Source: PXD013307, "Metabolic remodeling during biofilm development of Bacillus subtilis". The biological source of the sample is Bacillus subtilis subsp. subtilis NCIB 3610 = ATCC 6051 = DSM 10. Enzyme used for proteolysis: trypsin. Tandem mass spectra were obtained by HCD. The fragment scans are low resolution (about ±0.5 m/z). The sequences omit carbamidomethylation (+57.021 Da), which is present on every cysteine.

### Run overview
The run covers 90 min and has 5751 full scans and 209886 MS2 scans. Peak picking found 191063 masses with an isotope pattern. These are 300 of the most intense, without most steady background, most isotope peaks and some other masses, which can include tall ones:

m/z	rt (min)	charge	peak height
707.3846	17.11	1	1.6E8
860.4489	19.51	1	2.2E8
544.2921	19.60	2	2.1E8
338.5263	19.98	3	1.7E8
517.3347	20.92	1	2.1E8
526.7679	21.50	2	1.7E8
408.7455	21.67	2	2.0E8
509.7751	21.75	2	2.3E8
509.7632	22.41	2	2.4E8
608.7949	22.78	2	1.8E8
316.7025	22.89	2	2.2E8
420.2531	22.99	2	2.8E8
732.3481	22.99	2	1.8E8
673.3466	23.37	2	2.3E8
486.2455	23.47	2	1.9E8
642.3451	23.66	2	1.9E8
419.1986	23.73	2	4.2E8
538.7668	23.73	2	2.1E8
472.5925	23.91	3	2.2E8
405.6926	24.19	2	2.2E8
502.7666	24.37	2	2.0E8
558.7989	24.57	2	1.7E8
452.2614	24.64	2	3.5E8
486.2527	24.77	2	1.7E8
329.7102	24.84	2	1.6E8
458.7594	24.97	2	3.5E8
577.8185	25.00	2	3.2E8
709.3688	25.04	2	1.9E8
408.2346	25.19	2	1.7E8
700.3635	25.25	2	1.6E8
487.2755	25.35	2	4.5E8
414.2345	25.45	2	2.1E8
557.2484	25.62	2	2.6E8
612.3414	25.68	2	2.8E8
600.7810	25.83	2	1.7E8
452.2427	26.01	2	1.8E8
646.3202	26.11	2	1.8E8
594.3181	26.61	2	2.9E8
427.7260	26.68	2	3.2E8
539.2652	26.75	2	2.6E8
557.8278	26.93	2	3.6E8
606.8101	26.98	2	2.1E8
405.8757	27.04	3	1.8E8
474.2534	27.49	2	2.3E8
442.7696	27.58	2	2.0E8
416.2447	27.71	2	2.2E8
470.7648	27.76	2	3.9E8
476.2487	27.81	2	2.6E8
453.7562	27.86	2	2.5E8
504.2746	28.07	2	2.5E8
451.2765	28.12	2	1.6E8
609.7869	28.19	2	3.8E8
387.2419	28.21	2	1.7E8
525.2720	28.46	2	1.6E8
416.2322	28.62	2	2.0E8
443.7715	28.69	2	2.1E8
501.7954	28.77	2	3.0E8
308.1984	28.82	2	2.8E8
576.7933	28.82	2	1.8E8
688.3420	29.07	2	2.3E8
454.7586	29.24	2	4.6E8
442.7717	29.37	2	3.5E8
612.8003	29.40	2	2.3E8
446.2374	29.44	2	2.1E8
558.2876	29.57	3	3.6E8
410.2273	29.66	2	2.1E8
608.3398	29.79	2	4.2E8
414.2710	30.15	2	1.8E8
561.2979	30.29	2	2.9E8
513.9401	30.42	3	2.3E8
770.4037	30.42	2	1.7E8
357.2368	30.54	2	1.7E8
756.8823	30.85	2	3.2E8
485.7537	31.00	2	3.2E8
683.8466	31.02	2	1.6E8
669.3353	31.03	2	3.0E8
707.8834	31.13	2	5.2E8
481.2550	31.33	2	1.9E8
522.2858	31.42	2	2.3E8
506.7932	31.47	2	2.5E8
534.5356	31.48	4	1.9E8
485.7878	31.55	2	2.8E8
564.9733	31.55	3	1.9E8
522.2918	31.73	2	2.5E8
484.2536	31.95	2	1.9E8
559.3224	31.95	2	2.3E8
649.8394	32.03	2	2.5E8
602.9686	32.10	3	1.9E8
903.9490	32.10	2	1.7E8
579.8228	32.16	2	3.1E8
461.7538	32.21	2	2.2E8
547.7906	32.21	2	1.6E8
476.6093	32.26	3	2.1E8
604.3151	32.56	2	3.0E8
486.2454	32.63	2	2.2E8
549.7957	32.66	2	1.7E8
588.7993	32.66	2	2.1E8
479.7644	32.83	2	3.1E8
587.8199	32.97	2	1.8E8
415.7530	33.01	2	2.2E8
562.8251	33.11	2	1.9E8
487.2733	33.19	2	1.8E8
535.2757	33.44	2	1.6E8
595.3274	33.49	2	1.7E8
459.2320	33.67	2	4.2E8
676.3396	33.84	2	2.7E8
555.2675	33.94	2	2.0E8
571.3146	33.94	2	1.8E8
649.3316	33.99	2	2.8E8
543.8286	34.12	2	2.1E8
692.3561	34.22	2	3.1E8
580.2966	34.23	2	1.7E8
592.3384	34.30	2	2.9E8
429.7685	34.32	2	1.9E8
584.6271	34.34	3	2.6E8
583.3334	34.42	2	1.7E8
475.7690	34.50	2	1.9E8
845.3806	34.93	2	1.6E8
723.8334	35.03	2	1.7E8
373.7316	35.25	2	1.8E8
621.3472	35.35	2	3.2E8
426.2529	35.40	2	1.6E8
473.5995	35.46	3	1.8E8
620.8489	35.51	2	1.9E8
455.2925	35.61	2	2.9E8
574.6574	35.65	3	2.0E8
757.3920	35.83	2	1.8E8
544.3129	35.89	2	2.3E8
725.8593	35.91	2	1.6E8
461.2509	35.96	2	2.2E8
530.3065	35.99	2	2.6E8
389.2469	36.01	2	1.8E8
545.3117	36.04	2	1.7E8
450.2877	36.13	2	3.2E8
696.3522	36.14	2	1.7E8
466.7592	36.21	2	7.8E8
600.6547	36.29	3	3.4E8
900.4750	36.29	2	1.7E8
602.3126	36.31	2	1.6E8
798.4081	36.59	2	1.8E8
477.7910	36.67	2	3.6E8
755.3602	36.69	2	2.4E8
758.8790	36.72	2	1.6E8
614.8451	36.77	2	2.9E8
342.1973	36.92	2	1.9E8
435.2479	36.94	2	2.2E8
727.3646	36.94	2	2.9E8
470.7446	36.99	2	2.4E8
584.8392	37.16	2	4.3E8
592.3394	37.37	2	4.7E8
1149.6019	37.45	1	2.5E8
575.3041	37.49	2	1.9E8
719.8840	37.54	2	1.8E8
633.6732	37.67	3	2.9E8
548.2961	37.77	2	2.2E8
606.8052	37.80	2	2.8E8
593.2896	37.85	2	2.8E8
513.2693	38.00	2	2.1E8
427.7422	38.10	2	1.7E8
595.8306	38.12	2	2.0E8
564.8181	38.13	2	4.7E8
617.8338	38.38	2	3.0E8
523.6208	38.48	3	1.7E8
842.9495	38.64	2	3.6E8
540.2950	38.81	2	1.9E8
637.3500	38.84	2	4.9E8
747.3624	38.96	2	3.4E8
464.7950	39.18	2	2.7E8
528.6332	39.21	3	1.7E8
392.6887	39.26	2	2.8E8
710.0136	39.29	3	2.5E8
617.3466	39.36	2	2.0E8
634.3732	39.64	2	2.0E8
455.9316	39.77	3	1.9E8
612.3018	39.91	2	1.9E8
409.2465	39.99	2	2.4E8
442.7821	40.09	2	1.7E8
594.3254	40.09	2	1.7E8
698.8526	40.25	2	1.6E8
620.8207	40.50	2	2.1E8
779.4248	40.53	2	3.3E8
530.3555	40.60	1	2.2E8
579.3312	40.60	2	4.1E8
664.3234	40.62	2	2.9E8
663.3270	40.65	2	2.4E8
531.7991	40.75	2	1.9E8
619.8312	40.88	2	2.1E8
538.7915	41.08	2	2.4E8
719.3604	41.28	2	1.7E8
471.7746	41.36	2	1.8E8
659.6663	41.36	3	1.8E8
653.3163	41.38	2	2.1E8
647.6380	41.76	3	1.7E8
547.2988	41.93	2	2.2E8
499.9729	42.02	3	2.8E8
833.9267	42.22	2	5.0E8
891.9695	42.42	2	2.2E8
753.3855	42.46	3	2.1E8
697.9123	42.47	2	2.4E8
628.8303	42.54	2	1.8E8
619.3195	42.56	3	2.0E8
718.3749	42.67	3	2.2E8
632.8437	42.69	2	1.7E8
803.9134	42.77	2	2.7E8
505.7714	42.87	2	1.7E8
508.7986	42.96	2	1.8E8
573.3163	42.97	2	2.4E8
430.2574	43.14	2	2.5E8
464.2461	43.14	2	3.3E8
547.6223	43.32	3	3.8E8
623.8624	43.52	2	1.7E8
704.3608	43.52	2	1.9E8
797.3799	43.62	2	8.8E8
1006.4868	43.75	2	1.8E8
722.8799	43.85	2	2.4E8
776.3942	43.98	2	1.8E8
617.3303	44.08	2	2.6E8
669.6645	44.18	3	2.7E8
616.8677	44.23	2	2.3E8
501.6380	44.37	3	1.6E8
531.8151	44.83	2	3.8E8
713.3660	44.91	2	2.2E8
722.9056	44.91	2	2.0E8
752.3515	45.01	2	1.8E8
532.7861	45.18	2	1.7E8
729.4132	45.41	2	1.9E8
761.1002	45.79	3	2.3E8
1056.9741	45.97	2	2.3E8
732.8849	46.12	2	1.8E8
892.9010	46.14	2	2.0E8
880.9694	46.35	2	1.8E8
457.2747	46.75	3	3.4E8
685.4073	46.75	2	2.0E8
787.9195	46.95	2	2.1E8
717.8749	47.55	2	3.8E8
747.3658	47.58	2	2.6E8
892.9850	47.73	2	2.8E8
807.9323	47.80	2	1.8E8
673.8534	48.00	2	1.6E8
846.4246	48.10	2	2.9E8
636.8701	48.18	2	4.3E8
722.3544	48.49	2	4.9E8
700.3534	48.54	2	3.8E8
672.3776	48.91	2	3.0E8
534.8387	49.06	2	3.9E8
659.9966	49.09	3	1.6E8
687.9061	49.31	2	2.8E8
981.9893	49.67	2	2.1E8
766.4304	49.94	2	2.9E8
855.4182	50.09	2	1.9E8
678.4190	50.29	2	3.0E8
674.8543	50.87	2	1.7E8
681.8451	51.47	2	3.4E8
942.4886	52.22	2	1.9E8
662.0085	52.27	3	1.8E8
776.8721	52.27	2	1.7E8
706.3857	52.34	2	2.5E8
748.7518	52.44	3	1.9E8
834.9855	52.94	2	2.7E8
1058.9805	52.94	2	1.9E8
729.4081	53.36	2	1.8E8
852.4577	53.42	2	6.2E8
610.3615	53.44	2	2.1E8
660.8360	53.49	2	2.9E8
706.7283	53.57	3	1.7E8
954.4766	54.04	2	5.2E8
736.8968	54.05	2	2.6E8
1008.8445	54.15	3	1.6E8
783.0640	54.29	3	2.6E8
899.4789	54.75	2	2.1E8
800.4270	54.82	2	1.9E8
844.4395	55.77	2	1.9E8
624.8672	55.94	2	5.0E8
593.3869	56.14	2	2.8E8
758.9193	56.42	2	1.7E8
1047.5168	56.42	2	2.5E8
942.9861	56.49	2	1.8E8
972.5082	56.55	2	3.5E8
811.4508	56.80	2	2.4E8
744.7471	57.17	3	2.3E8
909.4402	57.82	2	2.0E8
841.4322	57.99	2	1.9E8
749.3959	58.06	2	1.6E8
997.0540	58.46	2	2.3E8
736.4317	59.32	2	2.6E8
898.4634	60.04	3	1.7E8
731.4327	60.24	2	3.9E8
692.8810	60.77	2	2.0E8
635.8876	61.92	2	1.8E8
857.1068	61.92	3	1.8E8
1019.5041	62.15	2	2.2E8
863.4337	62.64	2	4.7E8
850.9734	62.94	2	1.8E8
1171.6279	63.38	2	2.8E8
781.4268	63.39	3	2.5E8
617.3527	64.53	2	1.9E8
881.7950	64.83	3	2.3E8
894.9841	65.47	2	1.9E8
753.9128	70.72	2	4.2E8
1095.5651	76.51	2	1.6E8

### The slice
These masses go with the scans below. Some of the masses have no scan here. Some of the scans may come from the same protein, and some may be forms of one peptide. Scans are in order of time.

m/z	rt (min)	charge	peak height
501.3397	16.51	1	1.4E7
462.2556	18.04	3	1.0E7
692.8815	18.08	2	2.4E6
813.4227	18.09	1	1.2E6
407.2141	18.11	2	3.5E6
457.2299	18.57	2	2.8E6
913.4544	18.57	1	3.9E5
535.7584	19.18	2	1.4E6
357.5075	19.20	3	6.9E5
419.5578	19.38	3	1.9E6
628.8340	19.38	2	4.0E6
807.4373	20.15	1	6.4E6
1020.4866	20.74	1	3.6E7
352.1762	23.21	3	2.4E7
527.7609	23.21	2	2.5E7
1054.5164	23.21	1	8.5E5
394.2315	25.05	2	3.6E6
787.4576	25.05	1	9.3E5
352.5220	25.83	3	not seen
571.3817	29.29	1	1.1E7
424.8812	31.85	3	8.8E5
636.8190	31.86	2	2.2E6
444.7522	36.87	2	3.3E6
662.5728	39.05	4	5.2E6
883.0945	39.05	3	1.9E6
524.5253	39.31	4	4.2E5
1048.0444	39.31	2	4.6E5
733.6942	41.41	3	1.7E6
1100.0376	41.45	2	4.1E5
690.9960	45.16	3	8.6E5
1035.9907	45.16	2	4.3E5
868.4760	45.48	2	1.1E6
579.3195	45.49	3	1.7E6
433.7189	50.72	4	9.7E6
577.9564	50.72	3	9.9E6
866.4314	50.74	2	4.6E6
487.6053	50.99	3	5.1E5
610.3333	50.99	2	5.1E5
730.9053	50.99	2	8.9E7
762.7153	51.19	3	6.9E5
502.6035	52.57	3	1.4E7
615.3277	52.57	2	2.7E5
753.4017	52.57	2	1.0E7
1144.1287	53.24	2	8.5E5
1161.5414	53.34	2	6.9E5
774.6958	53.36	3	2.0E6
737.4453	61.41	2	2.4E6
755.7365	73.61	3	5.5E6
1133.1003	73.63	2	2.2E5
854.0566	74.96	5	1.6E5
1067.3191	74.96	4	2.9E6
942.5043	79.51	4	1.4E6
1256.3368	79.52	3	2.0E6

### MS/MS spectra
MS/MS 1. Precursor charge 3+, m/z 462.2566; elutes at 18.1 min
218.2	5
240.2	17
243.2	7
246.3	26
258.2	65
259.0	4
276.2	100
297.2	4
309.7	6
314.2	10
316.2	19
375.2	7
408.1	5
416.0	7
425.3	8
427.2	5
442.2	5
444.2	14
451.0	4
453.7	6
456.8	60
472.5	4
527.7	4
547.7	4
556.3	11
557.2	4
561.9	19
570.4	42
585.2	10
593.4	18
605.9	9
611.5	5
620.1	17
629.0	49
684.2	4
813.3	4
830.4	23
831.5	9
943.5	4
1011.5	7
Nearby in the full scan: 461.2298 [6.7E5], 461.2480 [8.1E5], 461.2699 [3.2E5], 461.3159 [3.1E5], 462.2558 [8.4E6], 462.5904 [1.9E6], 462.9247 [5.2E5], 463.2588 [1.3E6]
Proposed peptide: KANQLPDRSEVK (99%)
Marked peaks: [(246.3, "y2"), (297.2, "b3-NH3"), (314.2, "b3"), (375.2, "y3"), (416.0, "y7++"), (425.3, "b4-NH3"), (442.2, "b4"), (444.2, "y4-H2O"), (472.5, "y8++"), (570.4, "b10++"), (593.4, "y10++"), (620.1, "b11++ or y11-H2O++"), (629.0, "y11++"), (830.4, "y7"), (831.5, "y7 isotope"), (943.5, "y8")]

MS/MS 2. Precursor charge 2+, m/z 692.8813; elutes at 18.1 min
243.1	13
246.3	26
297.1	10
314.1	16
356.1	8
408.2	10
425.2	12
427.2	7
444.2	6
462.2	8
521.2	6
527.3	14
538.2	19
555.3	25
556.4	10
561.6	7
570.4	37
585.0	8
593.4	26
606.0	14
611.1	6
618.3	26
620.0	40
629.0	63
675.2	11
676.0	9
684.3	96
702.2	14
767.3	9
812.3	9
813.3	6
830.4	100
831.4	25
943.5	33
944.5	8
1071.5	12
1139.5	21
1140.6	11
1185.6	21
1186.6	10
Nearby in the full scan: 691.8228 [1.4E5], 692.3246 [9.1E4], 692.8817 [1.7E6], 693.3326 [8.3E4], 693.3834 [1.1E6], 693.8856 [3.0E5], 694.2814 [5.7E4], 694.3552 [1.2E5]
Same neutral mass as scan 1, at another charge and at about the same time. Recurring here: scan 1's b3, b10++, y2, y7, y8, y10++ and y11++.
Proposed peptide: KANQLPDRSEVK (99%)
Marked peaks: [(246.3, "y2"), (297.1, "b3-NH3"), (314.1, "b3"), (425.2, "b4-NH3"), (444.2, "y4-H2O"), (462.2, "y4"), (527.3, "a5"), (538.2, "b5-NH3"), (555.3, "b5"), (556.4, "b5 isotope"), (570.4, "b10++"), (593.4, "y10++"), (618.3, "y5"), (620.0, "b11++ or y11-H2O++"), (629.0, "y11++"), (684.3, "precursor-H2O++"), (767.3, "b7"), (812.3, "y7-H2O"), (830.4, "y7"), (831.4, "y7 isotope"), (943.5, "y8"), (944.5, "y8 isotope"), (1071.5, "y9"), (1139.5, "b10"), (1140.6, "b10 isotope"), (1185.6, "y10"), (1186.6, "y10 isotope")]

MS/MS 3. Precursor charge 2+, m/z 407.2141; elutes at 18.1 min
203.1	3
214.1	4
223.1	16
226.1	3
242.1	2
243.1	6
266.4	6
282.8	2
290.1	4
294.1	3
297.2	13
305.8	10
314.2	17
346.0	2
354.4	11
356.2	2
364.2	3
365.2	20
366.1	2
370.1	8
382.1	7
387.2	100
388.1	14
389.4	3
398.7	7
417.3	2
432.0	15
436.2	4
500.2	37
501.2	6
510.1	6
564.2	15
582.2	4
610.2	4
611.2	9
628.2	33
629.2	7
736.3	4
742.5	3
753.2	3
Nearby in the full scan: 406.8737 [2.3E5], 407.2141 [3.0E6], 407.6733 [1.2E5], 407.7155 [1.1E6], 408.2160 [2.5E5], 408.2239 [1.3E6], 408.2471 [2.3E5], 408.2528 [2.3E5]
Proposed peptide: ANQLPDR (99%)
Marked peaks: [(290.1, "y2"), (297.2, "b3-NH3"), (305.8, "y5-H2O++"), (314.2, "b3"), (370.1, "y3-NH3"), (387.2, "y3"), (388.1, "y3 isotope"), (500.2, "y4"), (501.2, "y4 isotope"), (610.2, "y5-H2O"), (611.2, "y5-NH3 or a6"), (628.2, "y5"), (629.2, "y5 isotope"), (742.5, "y6")]

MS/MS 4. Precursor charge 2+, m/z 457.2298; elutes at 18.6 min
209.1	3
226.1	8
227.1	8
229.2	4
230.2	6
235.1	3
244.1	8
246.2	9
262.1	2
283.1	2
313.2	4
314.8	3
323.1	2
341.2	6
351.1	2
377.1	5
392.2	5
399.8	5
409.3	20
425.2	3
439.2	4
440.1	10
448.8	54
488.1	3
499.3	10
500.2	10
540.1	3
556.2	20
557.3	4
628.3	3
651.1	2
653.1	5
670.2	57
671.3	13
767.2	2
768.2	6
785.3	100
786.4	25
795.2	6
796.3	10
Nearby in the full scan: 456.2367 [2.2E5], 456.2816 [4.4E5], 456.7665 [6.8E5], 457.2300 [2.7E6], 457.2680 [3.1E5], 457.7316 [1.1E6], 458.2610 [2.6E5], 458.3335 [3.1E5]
Proposed peptide: KDNFYAR (98%)
Marked peaks: [(226.1, "b2-H2O"), (229.2, "y2-NH3"), (244.1, "b2"), (246.2, "y2"), (341.2, "b3-NH3"), (392.2, "y3-NH3"), (409.3, "y3"), (488.1, "b4-NH3"), (556.2, "y4"), (557.3, "y4 isotope"), (651.1, "b5-NH3"), (670.2, "y5"), (671.3, "y5 isotope"), (767.2, "y6-H2O"), (768.2, "y6-NH3"), (785.3, "y6"), (786.4, "y6 isotope")]

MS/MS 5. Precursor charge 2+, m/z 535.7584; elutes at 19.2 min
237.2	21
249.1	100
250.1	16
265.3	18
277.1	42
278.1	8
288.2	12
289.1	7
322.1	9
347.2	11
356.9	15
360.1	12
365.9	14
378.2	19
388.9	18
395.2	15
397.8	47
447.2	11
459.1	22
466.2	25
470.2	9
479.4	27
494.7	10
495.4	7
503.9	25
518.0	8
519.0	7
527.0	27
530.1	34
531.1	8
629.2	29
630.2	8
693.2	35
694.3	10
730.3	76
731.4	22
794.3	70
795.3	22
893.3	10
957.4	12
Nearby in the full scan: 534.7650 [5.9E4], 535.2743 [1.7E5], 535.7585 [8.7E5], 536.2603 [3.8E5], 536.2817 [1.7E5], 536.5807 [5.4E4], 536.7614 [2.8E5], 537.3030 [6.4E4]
Proposed peptide: LYTYAHM(+15.99)R (99%)
Marked peaks: [(249.1, "a2"), (277.1, "b2"), (322.1, "y2"), (347.2, "y5++"), (360.1, "b3-H2O"), (378.2, "b3"), (397.8, "y6++"), (459.1, "y3"), (479.4, "y7++"), (527.0, "precursor-H2O++"), (530.1, "y4"), (531.1, "y4 isotope"), (693.2, "y5"), (694.3, "y5 isotope"), (794.3, "y6"), (795.3, "y6 isotope"), (957.4, "y7")]

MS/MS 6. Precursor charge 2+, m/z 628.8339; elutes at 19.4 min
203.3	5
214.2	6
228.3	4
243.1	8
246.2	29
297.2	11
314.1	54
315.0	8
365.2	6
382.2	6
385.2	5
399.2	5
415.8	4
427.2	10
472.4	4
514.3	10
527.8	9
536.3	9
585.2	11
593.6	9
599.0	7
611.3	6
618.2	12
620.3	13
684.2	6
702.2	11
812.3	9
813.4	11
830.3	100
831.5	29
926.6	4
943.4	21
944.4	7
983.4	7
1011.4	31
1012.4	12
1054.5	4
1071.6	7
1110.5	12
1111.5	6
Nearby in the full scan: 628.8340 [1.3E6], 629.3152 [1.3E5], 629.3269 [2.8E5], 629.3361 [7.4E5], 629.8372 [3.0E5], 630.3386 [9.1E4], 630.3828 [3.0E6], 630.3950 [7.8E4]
Compared with scan 1, the neutral mass is about 128.09 Da lighter. Shared peaks include that scan's y2, y7, y7++, y8, y8++ and y10++. Moved by the same mass: that scan's b4 to 314.1 (b3 here).
Proposed peptide: ANQLPDRSEVK (99%)
Marked peaks: [(246.2, "y2"), (297.2, "b3-NH3"), (314.1, "b3"), (399.2, "a4"), (415.8, "y7++"), (427.2, "b4"), (472.4, "y8++"), (536.3, "y9++"), (593.6, "y10++"), (611.3, "a6"), (618.2, "y5"), (812.3, "y7-H2O"), (813.4, "y7-NH3"), (830.3, "y7"), (831.5, "y7 isotope"), (943.4, "y8"), (944.4, "y8 isotope"), (983.4, "a9"), (1011.4, "b9"), (1012.4, "b9 isotope"), (1054.5, "y9-NH3"), (1071.6, "y9"), (1110.5, "b10"), (1111.5, "b10 isotope")]

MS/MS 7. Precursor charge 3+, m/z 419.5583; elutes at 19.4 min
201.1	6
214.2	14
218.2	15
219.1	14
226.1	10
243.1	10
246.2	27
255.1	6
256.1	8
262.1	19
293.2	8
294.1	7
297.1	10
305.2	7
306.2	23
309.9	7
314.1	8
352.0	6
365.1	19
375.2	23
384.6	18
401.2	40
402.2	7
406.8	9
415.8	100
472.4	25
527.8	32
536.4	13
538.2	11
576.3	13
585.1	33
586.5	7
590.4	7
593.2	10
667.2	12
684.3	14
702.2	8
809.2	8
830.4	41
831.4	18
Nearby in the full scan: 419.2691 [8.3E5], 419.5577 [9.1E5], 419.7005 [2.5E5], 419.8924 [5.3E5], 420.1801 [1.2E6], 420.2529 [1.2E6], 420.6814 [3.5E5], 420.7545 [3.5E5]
The same neutral mass as scan 6, at another charge and at about the same time. Recurring here: that scan's b3, y2, y7, y7++, y8++, y9++ and y10++.
Proposed peptide: ANQLPDRSEVK (99%)
Marked peaks: [(246.2, "y2"), (297.1, "b3-NH3"), (309.9, "y5++"), (314.1, "b3"), (375.2, "y3"), (406.8, "y7-H2O++"), (415.8, "y7++"), (472.4, "y8++"), (536.4, "y9++"), (593.2, "y10++"), (830.4, "y7"), (831.4, "y7 isotope")]

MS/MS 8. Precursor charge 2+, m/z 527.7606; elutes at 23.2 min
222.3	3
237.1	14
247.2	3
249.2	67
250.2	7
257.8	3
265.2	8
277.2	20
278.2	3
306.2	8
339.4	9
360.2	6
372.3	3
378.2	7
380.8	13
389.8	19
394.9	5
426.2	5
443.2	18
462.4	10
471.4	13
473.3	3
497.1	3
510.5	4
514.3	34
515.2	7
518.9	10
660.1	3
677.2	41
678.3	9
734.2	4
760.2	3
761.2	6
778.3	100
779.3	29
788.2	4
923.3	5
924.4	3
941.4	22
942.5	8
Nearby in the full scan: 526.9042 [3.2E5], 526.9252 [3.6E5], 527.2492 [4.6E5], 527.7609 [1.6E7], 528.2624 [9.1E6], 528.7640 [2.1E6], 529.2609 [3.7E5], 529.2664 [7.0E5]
Relative to scan 5, this peptide measures about 16.00 Da lighter. The peaks in common include scan 5's b2 and b3. Moved by the same mass, divided by the ion's charge: scan 5's y2 to 306.2, y3 to 443.2, y4 to 514.3, y5 to 677.2, y5++ to 339.4.
Proposed peptide: LYTYAHMR (99%)
Marked peaks: [(249.2, "a2"), (257.8, "y4++"), (277.2, "b2"), (306.2, "y2"), (339.4, "y5++"), (360.2, "b3-H2O"), (378.2, "b3"), (380.8, "y6-H2O++"), (389.8, "y6++"), (426.2, "y3-NH3"), (443.2, "y3"), (462.4, "y7-H2O++"), (471.4, "y7++"), (497.1, "y4-NH3"), (514.3, "y4"), (515.2, "y4 isotope"), (518.9, "precursor-H2O++"), (677.2, "y5"), (678.3, "y5 isotope"), (761.2, "y6-NH3"), (778.3, "y6"), (779.3, "y6 isotope"), (923.3, "y7-H2O"), (941.4, "y7"), (942.5, "y7 isotope")]

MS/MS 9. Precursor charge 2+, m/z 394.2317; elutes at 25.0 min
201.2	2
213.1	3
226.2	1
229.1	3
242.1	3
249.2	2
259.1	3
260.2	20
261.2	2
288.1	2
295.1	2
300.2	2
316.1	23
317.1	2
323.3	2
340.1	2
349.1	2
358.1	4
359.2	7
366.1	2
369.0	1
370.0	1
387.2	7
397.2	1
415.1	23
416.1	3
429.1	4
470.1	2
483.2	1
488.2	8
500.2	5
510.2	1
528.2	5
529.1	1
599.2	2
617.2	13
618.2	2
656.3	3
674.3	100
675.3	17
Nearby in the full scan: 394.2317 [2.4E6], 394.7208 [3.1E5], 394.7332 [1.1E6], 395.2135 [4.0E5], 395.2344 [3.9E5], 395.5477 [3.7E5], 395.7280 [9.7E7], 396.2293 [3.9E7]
Proposed peptide: IGEEVIK (99%)
Marked peaks: [(242.1, "y2-H2O"), (260.2, "y2"), (359.2, "y3"), (429.1, "b4"), (488.2, "y4"), (500.2, "a5"), (528.2, "b5"), (529.1, "b5 isotope"), (599.2, "y5-H2O"), (617.2, "y5"), (618.2, "y5 isotope"), (656.3, "y6-H2O"), (674.3, "y6"), (675.3, "y6 isotope")]

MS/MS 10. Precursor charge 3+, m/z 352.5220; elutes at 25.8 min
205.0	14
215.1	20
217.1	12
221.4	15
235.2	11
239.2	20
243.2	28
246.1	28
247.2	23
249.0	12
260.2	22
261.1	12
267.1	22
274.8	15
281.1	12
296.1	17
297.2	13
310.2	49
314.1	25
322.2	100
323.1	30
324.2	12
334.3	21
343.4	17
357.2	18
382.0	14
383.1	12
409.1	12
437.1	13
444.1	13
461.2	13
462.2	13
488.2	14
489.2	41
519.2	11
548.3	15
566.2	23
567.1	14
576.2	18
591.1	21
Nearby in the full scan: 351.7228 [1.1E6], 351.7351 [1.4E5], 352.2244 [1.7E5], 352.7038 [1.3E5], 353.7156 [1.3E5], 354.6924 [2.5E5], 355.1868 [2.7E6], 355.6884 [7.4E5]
Proposed peptide: KNAFDAVYK (95%)
Marked peaks: [(215.1, "a2"), (243.2, "b2"), (310.2, "y2"), (314.1, "b3"), (409.1, "y3"), (461.2, "b4"), (576.2, "b5")]

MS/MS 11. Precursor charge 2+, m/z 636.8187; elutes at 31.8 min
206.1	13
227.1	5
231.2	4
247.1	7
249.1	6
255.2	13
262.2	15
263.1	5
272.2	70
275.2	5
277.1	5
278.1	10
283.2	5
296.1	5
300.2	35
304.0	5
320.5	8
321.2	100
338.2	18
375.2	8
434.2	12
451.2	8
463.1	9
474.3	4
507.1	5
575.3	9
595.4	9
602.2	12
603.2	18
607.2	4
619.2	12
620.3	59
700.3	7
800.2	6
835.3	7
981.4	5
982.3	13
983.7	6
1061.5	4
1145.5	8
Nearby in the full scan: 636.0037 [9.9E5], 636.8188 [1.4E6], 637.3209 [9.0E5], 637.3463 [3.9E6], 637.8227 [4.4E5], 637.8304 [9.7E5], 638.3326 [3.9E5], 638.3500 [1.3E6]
Proposed peptide: KYFGDGMVIDK (90%)
Marked peaks: [(262.2, "y2"), (275.2, "b2-NH3"), (375.2, "y3"), (474.3, "y4"), (981.4, "y9")]

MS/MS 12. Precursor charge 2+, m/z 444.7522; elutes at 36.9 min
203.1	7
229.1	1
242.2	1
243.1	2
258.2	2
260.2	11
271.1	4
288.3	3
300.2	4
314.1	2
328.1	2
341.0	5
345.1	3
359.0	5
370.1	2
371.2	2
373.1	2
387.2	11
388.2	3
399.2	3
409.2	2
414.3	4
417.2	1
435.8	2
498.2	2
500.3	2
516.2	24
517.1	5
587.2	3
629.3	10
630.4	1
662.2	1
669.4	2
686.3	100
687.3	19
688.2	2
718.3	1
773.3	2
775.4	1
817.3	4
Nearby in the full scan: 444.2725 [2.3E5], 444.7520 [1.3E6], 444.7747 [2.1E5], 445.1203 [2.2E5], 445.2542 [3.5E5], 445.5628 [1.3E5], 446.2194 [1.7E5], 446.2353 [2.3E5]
Proposed peptide: AMGLEVIR (99%)
Marked peaks: [(203.1, "b2"), (260.2, "b3"), (271.1, "y2-NH3"), (288.3, "y2"), (345.1, "a4"), (373.1, "b4"), (387.2, "y3"), (388.2, "y3 isotope"), (409.2, "y7++"), (498.2, "y4-H2O"), (516.2, "y4"), (517.1, "y4 isotope"), (629.3, "y5"), (630.4, "y5 isotope"), (686.3, "y6"), (687.3, "y6 isotope"), (817.3, "y7")]

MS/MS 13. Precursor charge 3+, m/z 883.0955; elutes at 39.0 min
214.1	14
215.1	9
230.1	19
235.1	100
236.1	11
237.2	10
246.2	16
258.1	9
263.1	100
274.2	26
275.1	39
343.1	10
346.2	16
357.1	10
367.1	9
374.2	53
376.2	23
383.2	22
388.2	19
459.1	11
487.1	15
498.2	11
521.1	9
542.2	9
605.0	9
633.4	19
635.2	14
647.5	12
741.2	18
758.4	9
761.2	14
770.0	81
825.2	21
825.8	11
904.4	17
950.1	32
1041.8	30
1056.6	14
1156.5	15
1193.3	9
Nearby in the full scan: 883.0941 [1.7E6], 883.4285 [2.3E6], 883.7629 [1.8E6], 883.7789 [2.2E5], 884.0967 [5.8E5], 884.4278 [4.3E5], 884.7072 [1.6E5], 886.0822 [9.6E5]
Proposed peptide: VYICNVMTQPGETLHYTAADHVK (99%)
Marked peaks: [(235.1, "a2"), (246.2, "y2"), (263.1, "b2"), (376.2, "b3"), (383.2, "y3"), (498.2, "y4"), (521.1, "y9++"), (758.4, "y20+++"), (770.0, "y14++"), (904.4, "y8"), (950.1, "y17++"), (1056.6, "y19++"), (1193.3, "y21++")]

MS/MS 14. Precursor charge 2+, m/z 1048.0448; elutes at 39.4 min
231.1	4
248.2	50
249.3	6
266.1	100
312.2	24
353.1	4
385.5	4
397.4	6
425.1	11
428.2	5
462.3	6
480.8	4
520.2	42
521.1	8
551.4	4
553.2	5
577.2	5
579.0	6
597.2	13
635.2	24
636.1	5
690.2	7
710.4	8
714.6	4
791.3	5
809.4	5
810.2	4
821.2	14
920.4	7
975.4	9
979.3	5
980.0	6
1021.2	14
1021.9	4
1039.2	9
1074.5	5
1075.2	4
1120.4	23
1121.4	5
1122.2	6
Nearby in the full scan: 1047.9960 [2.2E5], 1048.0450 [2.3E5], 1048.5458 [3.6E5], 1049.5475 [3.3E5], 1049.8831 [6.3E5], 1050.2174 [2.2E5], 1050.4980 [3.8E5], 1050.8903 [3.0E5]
Proposed peptide: HKPVDITAIVTVADDGGSSGR (99%)
Marked peaks: [(248.2, "b2-H2O"), (266.1, "b2"), (462.3, "b4"), (520.2, "y6"), (521.1, "y6 isotope"), (577.2, "b5"), (635.2, "y7"), (636.1, "y7 isotope"), (690.2, "b6"), (791.3, "b7"), (821.2, "y9"), (920.4, "y10"), (975.4, "b9"), (1021.2, "y11"), (1039.2, "precursor-H2O++"), (1074.5, "b10"), (1120.4, "y12"), (1121.4, "y12 isotope")]

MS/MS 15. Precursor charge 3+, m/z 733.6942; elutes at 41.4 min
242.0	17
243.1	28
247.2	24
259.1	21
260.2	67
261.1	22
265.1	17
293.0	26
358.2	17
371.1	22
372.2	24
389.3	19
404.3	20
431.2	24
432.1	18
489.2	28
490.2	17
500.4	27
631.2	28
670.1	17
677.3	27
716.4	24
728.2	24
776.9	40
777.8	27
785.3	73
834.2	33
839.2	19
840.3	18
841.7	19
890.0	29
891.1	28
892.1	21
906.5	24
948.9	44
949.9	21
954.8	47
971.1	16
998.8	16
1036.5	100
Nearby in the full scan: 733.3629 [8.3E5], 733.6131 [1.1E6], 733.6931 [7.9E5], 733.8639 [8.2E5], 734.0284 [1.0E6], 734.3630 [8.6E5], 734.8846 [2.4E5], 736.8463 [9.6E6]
Proposed peptide: KYEMESARPVDFDIEELK (90%)
Marked peaks: [(243.1, "y2-NH3"), (260.2, "y2"), (372.2, "y3-NH3"), (389.3, "y3"), (404.3, "b3-NH3"), (631.2, "y5"), (716.4, "y12++"), (785.3, "b13++"), (839.2, "b7"), (841.7, "b14++"), (890.0, "y15++"), (954.8, "y16++")]

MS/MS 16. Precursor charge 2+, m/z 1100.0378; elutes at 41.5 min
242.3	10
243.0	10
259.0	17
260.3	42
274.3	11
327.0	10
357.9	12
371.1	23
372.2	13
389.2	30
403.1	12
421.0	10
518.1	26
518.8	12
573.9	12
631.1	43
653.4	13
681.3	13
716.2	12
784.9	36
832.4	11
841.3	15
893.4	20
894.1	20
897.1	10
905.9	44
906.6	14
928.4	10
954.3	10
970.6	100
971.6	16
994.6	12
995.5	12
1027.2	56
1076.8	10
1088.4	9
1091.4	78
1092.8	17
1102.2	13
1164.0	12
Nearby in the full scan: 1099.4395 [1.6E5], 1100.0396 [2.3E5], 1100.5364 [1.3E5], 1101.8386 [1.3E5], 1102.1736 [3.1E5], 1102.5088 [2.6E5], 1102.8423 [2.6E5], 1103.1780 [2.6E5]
Same neutral mass as scan 15, in a different charge state and at about the same time. The peaks in common include scan 15's b13++, y2, y3 and y5.
Proposed peptide: KYEMESARPVDFDIEELK (99%)
Marked peaks: [(242.3, "y2-H2O"), (260.3, "y2"), (274.3, "b2-H2O"), (371.1, "y3-H2O"), (389.2, "y3"), (403.1, "b3-H2O"), (421.0, "b3"), (518.1, "y4"), (631.1, "y5"), (653.4, "a5"), (681.3, "b5"), (784.9, "b13++"), (893.4, "y7"), (905.9, "b15++"), (970.6, "b16++"), (995.5, "b8"), (1027.2, "b17++ or y17-H2O++")]

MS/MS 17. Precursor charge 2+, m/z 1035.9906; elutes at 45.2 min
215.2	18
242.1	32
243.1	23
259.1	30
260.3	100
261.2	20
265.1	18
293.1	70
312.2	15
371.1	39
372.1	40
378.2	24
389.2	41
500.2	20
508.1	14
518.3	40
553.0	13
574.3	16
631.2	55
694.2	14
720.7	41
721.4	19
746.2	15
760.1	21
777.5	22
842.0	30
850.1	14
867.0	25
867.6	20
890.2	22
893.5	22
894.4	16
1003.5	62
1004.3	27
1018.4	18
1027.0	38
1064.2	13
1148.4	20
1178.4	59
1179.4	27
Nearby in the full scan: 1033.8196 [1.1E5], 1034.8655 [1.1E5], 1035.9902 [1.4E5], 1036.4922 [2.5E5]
Against scan 15, this peptide measures about 128.09 Da lighter. Shared peaks include scan 15's y2, y3, y5 and y15++. Moved by the same mass, divided by the ion's charge: that scan's b14++ to 777.5 (b13++ here).
Proposed peptide: YEMESARPVDFDIEELK (99%)
Marked peaks: [(242.1, "y2-H2O"), (260.3, "y2"), (265.1, "a2"), (293.1, "b2"), (389.2, "y3"), (500.2, "y4-H2O"), (518.3, "y4"), (553.0, "b4"), (631.2, "y5"), (720.7, "b12++"), (746.2, "y6"), (760.1, "y13++"), (777.5, "b13++"), (842.0, "b14++"), (850.1, "b7-NH3"), (890.2, "y15++"), (893.5, "y7"), (1027.0, "precursor-H2O++"), (1178.4, "b10"), (1179.4, "b10 isotope")]

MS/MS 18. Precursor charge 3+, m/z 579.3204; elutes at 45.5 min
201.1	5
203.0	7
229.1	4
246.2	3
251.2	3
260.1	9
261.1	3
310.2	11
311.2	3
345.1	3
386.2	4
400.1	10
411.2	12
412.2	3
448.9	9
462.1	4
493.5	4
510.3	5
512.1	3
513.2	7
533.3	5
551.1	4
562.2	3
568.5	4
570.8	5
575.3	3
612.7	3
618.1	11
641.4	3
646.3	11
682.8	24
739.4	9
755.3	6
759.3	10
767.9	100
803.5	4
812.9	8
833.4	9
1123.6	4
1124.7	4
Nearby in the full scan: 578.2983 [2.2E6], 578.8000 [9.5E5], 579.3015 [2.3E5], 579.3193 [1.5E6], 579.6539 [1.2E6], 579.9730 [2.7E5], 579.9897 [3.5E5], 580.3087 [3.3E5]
Proposed peptide: AMGLEVIRDQIVTYK (99%)
Marked peaks: [(203.0, "b2"), (260.1, "b3"), (310.2, "y2"), (411.2, "y3"), (412.2, "y3 isotope"), (510.3, "y4"), (568.5, "y9++"), (618.1, "y10++"), (682.8, "y11++"), (739.4, "y12++"), (767.9, "y13++"), (833.4, "y14++")]

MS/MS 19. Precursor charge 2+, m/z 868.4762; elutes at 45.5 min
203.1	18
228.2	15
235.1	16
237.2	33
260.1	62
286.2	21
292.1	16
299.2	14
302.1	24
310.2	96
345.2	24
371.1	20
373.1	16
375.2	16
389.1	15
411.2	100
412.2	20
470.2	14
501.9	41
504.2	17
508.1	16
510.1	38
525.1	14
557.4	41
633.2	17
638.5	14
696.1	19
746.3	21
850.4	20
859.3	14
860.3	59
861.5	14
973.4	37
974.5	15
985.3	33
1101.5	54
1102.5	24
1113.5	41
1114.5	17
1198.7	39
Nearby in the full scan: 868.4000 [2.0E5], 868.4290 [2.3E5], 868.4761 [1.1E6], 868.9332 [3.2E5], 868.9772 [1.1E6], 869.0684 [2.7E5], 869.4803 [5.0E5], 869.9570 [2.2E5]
The same neutral mass as scan 18, in a different charge state and at about the same time. The peaks in common include that scan's b2, b3, y2, y3 and y4.
Proposed peptide: AMGLEVIRDQIVTYK (99%)
Marked peaks: [(203.1, "b2"), (260.1, "b3"), (292.1, "y2-H2O"), (310.2, "y2"), (345.2, "a4"), (373.1, "b4"), (411.2, "y3"), (412.2, "y3 isotope"), (501.9, "b5"), (510.1, "y4"), (557.4, "b10++"), (859.3, "precursor-H2O++"), (860.3, "precursor-NH3++"), (985.3, "b9"), (1113.5, "b10"), (1114.5, "b10 isotope")]

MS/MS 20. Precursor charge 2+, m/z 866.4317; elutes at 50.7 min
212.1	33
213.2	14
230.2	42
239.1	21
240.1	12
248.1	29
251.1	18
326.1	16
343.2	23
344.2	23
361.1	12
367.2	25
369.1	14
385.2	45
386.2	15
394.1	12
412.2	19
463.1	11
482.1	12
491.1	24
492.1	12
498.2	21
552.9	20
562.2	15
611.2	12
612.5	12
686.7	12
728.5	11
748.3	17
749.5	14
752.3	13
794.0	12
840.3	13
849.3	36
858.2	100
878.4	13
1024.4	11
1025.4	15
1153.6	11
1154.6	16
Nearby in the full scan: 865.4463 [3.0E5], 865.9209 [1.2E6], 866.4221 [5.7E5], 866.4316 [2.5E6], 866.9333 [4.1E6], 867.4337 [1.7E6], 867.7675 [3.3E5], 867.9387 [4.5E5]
Proposed peptide: QTMFAEFEHLIHTK (99%)
Marked peaks: [(212.1, "b2-H2O"), (230.2, "b2"), (248.1, "y2"), (343.2, "b3-H2O"), (361.1, "b3"), (367.2, "y3-H2O"), (385.2, "y3"), (386.2, "y3 isotope"), (491.1, "b4-NH3"), (498.2, "y4"), (562.2, "b5-NH3"), (611.2, "y5"), (748.3, "y6"), (858.2, "precursor-NH3++"), (1024.4, "y8"), (1153.6, "y9")]

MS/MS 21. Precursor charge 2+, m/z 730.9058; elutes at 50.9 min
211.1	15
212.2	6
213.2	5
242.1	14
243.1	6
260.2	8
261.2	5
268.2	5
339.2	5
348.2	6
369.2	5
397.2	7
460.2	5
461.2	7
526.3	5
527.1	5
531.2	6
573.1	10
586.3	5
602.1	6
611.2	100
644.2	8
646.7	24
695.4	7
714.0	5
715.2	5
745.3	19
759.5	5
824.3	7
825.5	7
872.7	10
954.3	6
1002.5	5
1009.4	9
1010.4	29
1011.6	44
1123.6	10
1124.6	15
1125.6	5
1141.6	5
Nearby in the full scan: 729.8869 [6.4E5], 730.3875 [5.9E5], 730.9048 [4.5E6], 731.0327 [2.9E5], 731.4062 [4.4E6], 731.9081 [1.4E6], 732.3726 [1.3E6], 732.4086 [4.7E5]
Proposed peptide: GLAPLGEEYASILK (90%)
Marked peaks: [(242.1, "b3"), (260.2, "y2"), (339.2, "b4"), (460.2, "y4"), (531.2, "y5"), (1009.4, "y9")]

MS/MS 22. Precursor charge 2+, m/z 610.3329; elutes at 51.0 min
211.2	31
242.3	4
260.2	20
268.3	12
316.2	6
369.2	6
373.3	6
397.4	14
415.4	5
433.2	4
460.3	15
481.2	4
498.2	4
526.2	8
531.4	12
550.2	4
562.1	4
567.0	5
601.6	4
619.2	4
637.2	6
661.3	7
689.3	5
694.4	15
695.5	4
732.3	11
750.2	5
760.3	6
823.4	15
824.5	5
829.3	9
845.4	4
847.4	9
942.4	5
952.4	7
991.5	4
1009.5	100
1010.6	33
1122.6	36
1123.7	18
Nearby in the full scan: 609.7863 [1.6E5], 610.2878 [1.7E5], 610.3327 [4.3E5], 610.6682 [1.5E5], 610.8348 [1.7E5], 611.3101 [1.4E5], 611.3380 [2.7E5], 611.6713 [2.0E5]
Against scan 21, the neutral mass is about 241.15 Da lighter. The two peak together, so the shorter may have broken off the longer in the ion source. Recurring here: scan 21's y2, y4, y5 and y9.
Proposed peptide: PLGEEYASILK (99%)
Marked peaks: [(211.2, "b2"), (242.3, "y2-H2O"), (260.2, "y2"), (268.3, "b3"), (369.2, "a4"), (373.3, "y3"), (397.4, "b4"), (460.3, "y4"), (498.2, "a5"), (526.2, "b5"), (531.4, "y5"), (562.1, "y10++"), (661.3, "a6"), (689.3, "b6"), (694.4, "y6"), (695.5, "y6 isotope"), (732.3, "a7"), (760.3, "b7"), (823.4, "y7"), (824.5, "y7 isotope"), (829.3, "b8-H2O"), (847.4, "b8"), (942.4, "b9-H2O"), (952.4, "y8"), (991.5, "y9-H2O"), (1009.5, "y9"), (1010.6, "y9 isotope"), (1122.6, "y10"), (1123.7, "y10 isotope")]

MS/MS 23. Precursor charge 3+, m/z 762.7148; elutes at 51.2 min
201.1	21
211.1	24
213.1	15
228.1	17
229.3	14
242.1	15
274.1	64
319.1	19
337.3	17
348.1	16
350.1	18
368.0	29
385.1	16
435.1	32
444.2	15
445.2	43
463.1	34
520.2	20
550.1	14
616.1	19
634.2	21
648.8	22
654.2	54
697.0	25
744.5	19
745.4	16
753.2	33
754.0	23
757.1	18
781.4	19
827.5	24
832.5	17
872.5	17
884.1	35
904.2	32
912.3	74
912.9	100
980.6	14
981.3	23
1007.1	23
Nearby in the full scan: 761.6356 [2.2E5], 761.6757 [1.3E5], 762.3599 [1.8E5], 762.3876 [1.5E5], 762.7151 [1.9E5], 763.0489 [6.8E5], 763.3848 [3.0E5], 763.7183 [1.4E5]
Proposed peptide: (-17.03)-QITHGNFINFLESENREVR (99%)
Marked peaks: [(274.1, "y2"), (337.3, "y5++"), (385.1, "y3-H2O"), (435.1, "a4"), (445.2, "y7++ or b4-H2O"), (463.1, "b4"), (520.2, "b5"), (616.1, "b6-H2O"), (634.2, "b6"), (654.2, "y16+++"), (697.0, "y11++"), (744.5, "y12-H2O++"), (753.2, "y12++"), (781.4, "b7"), (884.1, "y14++"), (912.9, "y15++"), (981.3, "y16++"), (1007.1, "b17++")]

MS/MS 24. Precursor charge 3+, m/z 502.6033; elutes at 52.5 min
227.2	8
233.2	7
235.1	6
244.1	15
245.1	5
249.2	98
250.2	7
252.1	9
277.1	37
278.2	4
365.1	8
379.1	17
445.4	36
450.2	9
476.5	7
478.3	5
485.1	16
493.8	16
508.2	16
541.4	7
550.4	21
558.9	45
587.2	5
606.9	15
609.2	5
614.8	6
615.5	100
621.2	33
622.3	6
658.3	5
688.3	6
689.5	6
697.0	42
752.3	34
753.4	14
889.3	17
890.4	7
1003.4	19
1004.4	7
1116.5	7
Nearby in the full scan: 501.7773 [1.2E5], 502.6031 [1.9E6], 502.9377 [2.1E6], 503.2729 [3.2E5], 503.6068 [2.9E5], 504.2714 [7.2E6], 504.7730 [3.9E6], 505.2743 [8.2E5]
Proposed peptide: LYILNHMLEGFR (99%)
Marked peaks: [(249.2, "a2"), (252.1, "b4++"), (277.1, "b2"), (379.1, "y3"), (445.4, "y7++"), (508.2, "y4"), (558.9, "y9++"), (615.5, "y10++"), (621.2, "y5"), (622.3, "y5 isotope"), (697.0, "y11++"), (752.3, "y6"), (753.4, "y6 isotope"), (889.3, "y7"), (890.4, "y7 isotope"), (1003.4, "y8"), (1004.4, "y8 isotope"), (1116.5, "y9")]

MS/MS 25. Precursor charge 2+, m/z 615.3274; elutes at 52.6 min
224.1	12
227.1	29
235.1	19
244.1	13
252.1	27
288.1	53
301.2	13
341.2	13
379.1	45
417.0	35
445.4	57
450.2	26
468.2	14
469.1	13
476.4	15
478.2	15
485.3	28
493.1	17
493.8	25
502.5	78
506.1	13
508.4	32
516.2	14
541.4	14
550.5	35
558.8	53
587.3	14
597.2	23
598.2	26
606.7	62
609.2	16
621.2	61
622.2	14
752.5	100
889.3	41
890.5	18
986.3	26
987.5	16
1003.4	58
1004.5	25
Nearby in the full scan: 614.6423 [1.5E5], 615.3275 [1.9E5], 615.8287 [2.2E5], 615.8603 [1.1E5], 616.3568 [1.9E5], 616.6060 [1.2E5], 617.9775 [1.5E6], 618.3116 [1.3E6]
Relative to scan 24, the neutral mass is about 276.15 Da lighter. The two peak together, so the shorter may have broken off the longer in the ion source. Shared peaks include that scan's y3, y5, y7, y7++, y8 and y9++.
Proposed peptide: ILNHMLEGFR (99%)
Marked peaks: [(227.1, "b2"), (341.2, "b3"), (379.1, "y3"), (445.4, "y7++"), (450.2, "a4"), (478.2, "b4"), (502.5, "y8++"), (558.8, "y9++"), (606.7, "precursor-H2O++"), (609.2, "b5"), (621.2, "y5"), (622.2, "y5 isotope"), (889.3, "y7"), (890.5, "y7 isotope"), (1003.4, "y8"), (1004.5, "y8 isotope")]

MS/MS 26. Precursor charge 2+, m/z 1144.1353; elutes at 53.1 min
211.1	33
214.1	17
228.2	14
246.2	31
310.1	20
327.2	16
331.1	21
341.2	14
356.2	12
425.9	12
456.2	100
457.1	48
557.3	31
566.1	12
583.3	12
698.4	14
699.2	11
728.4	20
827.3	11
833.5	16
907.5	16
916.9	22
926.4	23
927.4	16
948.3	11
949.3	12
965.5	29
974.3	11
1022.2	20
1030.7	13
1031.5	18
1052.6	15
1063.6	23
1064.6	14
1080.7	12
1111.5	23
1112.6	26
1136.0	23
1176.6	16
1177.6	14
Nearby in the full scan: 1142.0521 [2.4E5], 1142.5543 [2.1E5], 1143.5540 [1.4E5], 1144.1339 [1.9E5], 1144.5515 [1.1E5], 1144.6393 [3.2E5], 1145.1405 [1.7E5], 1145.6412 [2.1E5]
Proposed peptide: KVLELDEVHIYDLYTPLVK (99%)
Marked peaks: [(211.1, "b2-NH3"), (228.2, "b2"), (246.2, "y2"), (341.2, "b3"), (456.2, "y4"), (557.3, "y5"), (566.1, "b5-NH3"), (583.3, "b5"), (698.4, "b6"), (827.3, "b7"), (833.5, "y7"), (926.4, "b8"), (927.4, "b8 isotope"), (948.3, "y8"), (1030.7, "y17++"), (1063.6, "b9"), (1064.6, "b9 isotope"), (1111.5, "y9"), (1176.6, "b10"), (1177.6, "b10 isotope")]

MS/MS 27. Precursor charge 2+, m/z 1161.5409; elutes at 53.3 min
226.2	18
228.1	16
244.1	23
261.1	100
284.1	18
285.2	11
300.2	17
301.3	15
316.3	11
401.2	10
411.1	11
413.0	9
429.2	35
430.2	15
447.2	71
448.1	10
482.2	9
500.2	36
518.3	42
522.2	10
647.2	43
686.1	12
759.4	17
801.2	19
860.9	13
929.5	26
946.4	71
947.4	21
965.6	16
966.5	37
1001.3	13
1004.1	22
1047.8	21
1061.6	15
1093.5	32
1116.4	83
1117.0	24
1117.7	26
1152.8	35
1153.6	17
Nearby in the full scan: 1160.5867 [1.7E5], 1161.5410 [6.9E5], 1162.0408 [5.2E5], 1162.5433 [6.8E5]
Proposed peptide: AEDTWRLEDIFPSDEAWNK (99%)
Marked peaks: [(244.1, "y2-NH3"), (261.1, "y2"), (429.2, "y3-H2O"), (447.2, "y3"), (448.1, "y3 isotope"), (500.2, "y4-H2O"), (518.3, "y4"), (647.2, "y5"), (759.4, "b6"), (946.4, "y8"), (947.4, "y8 isotope"), (1001.3, "b8"), (1004.1, "y16++"), (1061.6, "y17++"), (1093.5, "y9"), (1116.4, "b9"), (1117.0, "y18-H2O++"), (1152.8, "precursor-H2O++")]

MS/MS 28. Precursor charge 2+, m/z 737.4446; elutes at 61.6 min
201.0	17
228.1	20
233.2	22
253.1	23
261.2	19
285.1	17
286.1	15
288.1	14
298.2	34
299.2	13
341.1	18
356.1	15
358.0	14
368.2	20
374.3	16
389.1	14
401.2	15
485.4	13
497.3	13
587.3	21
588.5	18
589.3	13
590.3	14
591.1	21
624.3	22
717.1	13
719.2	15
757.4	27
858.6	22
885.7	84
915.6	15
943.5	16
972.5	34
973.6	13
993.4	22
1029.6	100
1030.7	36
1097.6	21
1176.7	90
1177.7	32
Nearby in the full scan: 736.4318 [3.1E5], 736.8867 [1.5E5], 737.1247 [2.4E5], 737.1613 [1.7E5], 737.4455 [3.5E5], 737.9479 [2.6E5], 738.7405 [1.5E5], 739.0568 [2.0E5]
Proposed peptide: IAIFGGGTGLSVLLR (99%)
Marked peaks: [(288.1, "y2"), (298.2, "b3"), (401.2, "y3"), (587.3, "y5"), (757.4, "y7"), (858.6, "y8"), (915.6, "y9"), (972.5, "y10"), (973.6, "y10 isotope"), (1029.6, "y11"), (1030.7, "y11 isotope"), (1176.7, "y12"), (1177.7, "y12 isotope")]

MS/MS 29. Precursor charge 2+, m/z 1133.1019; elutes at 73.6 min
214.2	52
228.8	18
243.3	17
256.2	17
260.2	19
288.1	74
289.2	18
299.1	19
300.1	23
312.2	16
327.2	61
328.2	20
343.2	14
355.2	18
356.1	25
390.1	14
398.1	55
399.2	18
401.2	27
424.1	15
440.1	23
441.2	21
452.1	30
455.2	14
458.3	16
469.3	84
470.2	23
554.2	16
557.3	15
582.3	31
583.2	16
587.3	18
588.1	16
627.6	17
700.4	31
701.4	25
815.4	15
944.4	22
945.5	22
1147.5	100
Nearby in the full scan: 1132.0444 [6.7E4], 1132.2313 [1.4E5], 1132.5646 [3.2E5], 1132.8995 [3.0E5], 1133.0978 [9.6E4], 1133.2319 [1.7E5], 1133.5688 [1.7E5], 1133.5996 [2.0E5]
Proposed peptide: NVLAALSDVEPLVEDLFQHR (99%)
Marked peaks: [(214.2, "b2"), (299.1, "a3"), (312.2, "y2"), (327.2, "b3"), (398.1, "b4"), (399.2, "b4 isotope"), (440.1, "y3"), (452.1, "b5-NH3"), (469.3, "b5"), (470.2, "b5 isotope"), (582.3, "b6"), (583.2, "b6 isotope"), (587.3, "y4"), (700.4, "y5"), (815.4, "y6"), (944.4, "y7")]

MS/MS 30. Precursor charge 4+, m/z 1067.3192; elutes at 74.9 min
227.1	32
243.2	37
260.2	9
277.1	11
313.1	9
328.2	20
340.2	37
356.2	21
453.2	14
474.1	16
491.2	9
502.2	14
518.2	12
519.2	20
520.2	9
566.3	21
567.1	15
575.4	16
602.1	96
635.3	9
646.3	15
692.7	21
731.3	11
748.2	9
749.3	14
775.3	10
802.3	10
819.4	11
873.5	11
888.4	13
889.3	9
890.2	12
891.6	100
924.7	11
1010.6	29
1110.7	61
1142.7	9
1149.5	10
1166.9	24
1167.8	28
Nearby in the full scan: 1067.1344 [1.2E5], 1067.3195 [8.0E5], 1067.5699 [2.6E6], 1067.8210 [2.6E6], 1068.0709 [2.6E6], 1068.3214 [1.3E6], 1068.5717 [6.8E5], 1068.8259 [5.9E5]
Proposed peptide: AGNLYTQAASATAYLVPEILSIEEDKLQQFILEKEELK (90%)
Marked peaks: [(243.2, "b3"), (260.2, "y2"), (328.2, "a4"), (356.2, "b4"), (491.2, "a5"), (502.2, "b5-NH3"), (518.2, "y4"), (519.2, "b5"), (520.2, "b5 isotope"), (646.3, "y5"), (731.3, "b7-NH3"), (748.2, "b7"), (775.3, "y6"), (802.3, "b8-NH3"), (819.4, "b8"), (888.4, "y7"), (889.3, "y7 isotope"), (890.2, "b9"), (891.6, "y22+++"), (1149.5, "b12"), (1166.9, "y19++")]

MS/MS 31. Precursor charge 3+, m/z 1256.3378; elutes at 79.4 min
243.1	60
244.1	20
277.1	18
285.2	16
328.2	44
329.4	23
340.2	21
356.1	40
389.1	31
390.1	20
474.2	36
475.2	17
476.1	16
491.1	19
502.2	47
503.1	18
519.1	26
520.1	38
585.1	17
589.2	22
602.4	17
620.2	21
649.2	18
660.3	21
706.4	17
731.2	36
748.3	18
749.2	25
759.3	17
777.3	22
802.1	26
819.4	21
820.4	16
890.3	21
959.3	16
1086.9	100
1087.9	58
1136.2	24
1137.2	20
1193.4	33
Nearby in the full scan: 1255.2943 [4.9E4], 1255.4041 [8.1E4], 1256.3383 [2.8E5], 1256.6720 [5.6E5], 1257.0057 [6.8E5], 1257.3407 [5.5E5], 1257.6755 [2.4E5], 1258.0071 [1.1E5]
Compared with scan 30, this peptide measures about 499.26 Da lighter. The peaks in common include scan 30's b3, b4, b5, b7, b8 and b9. Moved by the same mass: scan 30's y7 to 389.1 (y3 here).
Proposed peptide: AGNLYTQAASATAYLVPEILSIEEDKLQQFILEK (90%)
Marked peaks: [(243.1, "b3"), (356.1, "b4"), (389.1, "y3"), (502.2, "y4"), (503.1, "y4 isotope"), (519.1, "b5"), (620.2, "b6"), (649.2, "y5"), (731.2, "b7-NH3"), (748.3, "b7"), (759.3, "y6-H2O"), (777.3, "y6"), (819.4, "b8"), (890.3, "b9"), (959.3, "b10-H2O"), (1086.9, "y18++"), (1136.2, "y19++")]

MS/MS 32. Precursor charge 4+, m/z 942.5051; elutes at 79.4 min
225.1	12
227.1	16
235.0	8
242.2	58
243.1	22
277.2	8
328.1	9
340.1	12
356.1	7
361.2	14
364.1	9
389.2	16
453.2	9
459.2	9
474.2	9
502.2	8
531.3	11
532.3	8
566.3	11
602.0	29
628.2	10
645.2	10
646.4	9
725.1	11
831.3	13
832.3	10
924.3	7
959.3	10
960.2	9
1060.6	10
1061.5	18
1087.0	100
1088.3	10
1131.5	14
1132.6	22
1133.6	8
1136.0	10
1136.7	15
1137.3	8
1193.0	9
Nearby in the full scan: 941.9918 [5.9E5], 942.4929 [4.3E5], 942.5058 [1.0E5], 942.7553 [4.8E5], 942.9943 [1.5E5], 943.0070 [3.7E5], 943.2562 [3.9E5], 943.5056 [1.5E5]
The same neutral mass as scan 31, at another charge and at about the same time. The peaks in common include that scan's b4, y3, y18++ and y19++.
Proposed peptide: AGNLYTQAASATAYLVPEILSIEEDKLQQFILEK (90%)
Marked peaks: [(225.1, "b3-H2O"), (328.1, "a4"), (356.1, "b4"), (389.2, "y3"), (453.2, "y7++"), (725.1, "y18+++"), (959.3, "b10-H2O or b19-H2O++"), (1087.0, "y18++"), (1131.5, "b12-H2O"), (1136.0, "y19++"), (1193.0, "y20++")]

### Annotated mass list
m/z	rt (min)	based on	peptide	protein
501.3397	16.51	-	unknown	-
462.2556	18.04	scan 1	KANQLPDRSEVK	pepF
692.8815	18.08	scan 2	KANQLPDRSEVK	pepF
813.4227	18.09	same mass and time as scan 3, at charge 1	ANQLPDR	pepF
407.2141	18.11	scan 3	ANQLPDR	pepF
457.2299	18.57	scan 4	KDNFYAR	pepF
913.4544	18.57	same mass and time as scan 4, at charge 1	KDNFYAR	pepF
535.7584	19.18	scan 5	LYTYAHM(+15.99)R	pepF
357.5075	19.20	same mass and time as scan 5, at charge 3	LYTYAHM(+15.99)R	pepF
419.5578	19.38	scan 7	ANQLPDRSEVK	pepF
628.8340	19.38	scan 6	ANQLPDRSEVK	pepF
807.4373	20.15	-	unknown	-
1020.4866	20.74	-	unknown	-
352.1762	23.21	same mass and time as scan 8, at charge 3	LYTYAHMR	pepF
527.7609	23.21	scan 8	LYTYAHMR	pepF
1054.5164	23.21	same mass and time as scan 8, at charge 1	LYTYAHMR	pepF
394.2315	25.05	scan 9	IGEEVIK	mgfK
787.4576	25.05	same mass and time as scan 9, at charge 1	IGEEVIK	mgfK
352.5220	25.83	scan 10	KNAFDAVYK	pepF
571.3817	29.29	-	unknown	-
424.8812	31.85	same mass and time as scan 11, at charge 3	KYFGDGMVIDK	pepF
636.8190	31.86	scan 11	KYFGDGMVIDK	pepF
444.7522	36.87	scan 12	AMGLEVIR	mgfK
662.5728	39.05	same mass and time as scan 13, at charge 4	VYICNVMTQPGETLHYTAADHVK	mgfK
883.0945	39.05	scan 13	VYICNVMTQPGETLHYTAADHVK	mgfK
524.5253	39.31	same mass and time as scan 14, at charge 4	HKPVDITAIVTVADDGGSSGR	mgfK
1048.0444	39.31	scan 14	HKPVDITAIVTVADDGGSSGR	mgfK
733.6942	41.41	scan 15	KYEMESARPVDFDIEELK	mgfK
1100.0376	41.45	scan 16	KYEMESARPVDFDIEELK	mgfK
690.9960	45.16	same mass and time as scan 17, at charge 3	YEMESARPVDFDIEELK	mgfK
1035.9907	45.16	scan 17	YEMESARPVDFDIEELK	mgfK
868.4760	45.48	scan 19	AMGLEVIRDQIVTYK	mgfK
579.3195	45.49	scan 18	AMGLEVIRDQIVTYK	mgfK
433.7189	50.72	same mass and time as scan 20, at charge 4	QTMFAEFEHLIHTK	pepF
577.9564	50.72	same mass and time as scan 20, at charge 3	QTMFAEFEHLIHTK	pepF
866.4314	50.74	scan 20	QTMFAEFEHLIHTK	pepF
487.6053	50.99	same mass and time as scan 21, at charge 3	GLAPLGEEYASILK	pepF
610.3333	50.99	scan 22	PLGEEYASILK	pepF
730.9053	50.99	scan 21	GLAPLGEEYASILK	pepF
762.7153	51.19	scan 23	(-17.03)-QITHGNFINFLESENREVR	pepF
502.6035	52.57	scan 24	LYILNHMLEGFR	pepF
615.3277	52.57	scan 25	ILNHMLEGFR	pepF
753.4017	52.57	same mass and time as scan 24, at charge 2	LYILNHMLEGFR	pepF
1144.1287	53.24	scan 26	KVLELDEVHIYDLYTPLVK	pepF
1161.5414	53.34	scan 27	AEDTWRLEDIFPSDEAWNK	pepF
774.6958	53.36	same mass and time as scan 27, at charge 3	AEDTWRLEDIFPSDEAWNK	pepF
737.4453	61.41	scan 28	IAIFGGGTGLSVLLR	mgfK
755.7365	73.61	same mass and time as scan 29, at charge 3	NVLAALSDVEPLVEDLFQHR	mgfK
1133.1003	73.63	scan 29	NVLAALSDVEPLVEDLFQHR	mgfK
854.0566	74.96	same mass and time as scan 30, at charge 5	AGNLYTQAASATAYLVPEILSIEEDKLQQFILEKEELK	pepF
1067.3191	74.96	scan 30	AGNLYTQAASATAYLVPEILSIEEDKLQQFILEKEELK	pepF
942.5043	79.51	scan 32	AGNLYTQAASATAYLVPEILSIEEDKLQQFILEK	pepF
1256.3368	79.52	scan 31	AGNLYTQAASATAYLVPEILSIEEDKLQQFILEK	pepF

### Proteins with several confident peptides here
- Scans 1, 2, 3, 4, 5, 6, 7, 8, 10, 11, 20, 21, 22, 23, 24, 25, 26, 27, 30, 31 and 32: 17 peptides of Oligopeptidase PepF (pepF, O31605). These scans cover residues 67-97, 140-147, 164-201, 262-289, 308-314, 359-377, 395-408, 509-520, 526-539 and 561-571 of its 670 residues.
- Scans 9, 12, 13, 14, 15, 16, 17, 18, 19, 28 and 29: 9 peptides of Gluconeogenesis factor (mgfK, O06974). These scans cover residues 7-21, 25-45, 60-79, 202-208, 214-236 and 264-296 of its 317 residues.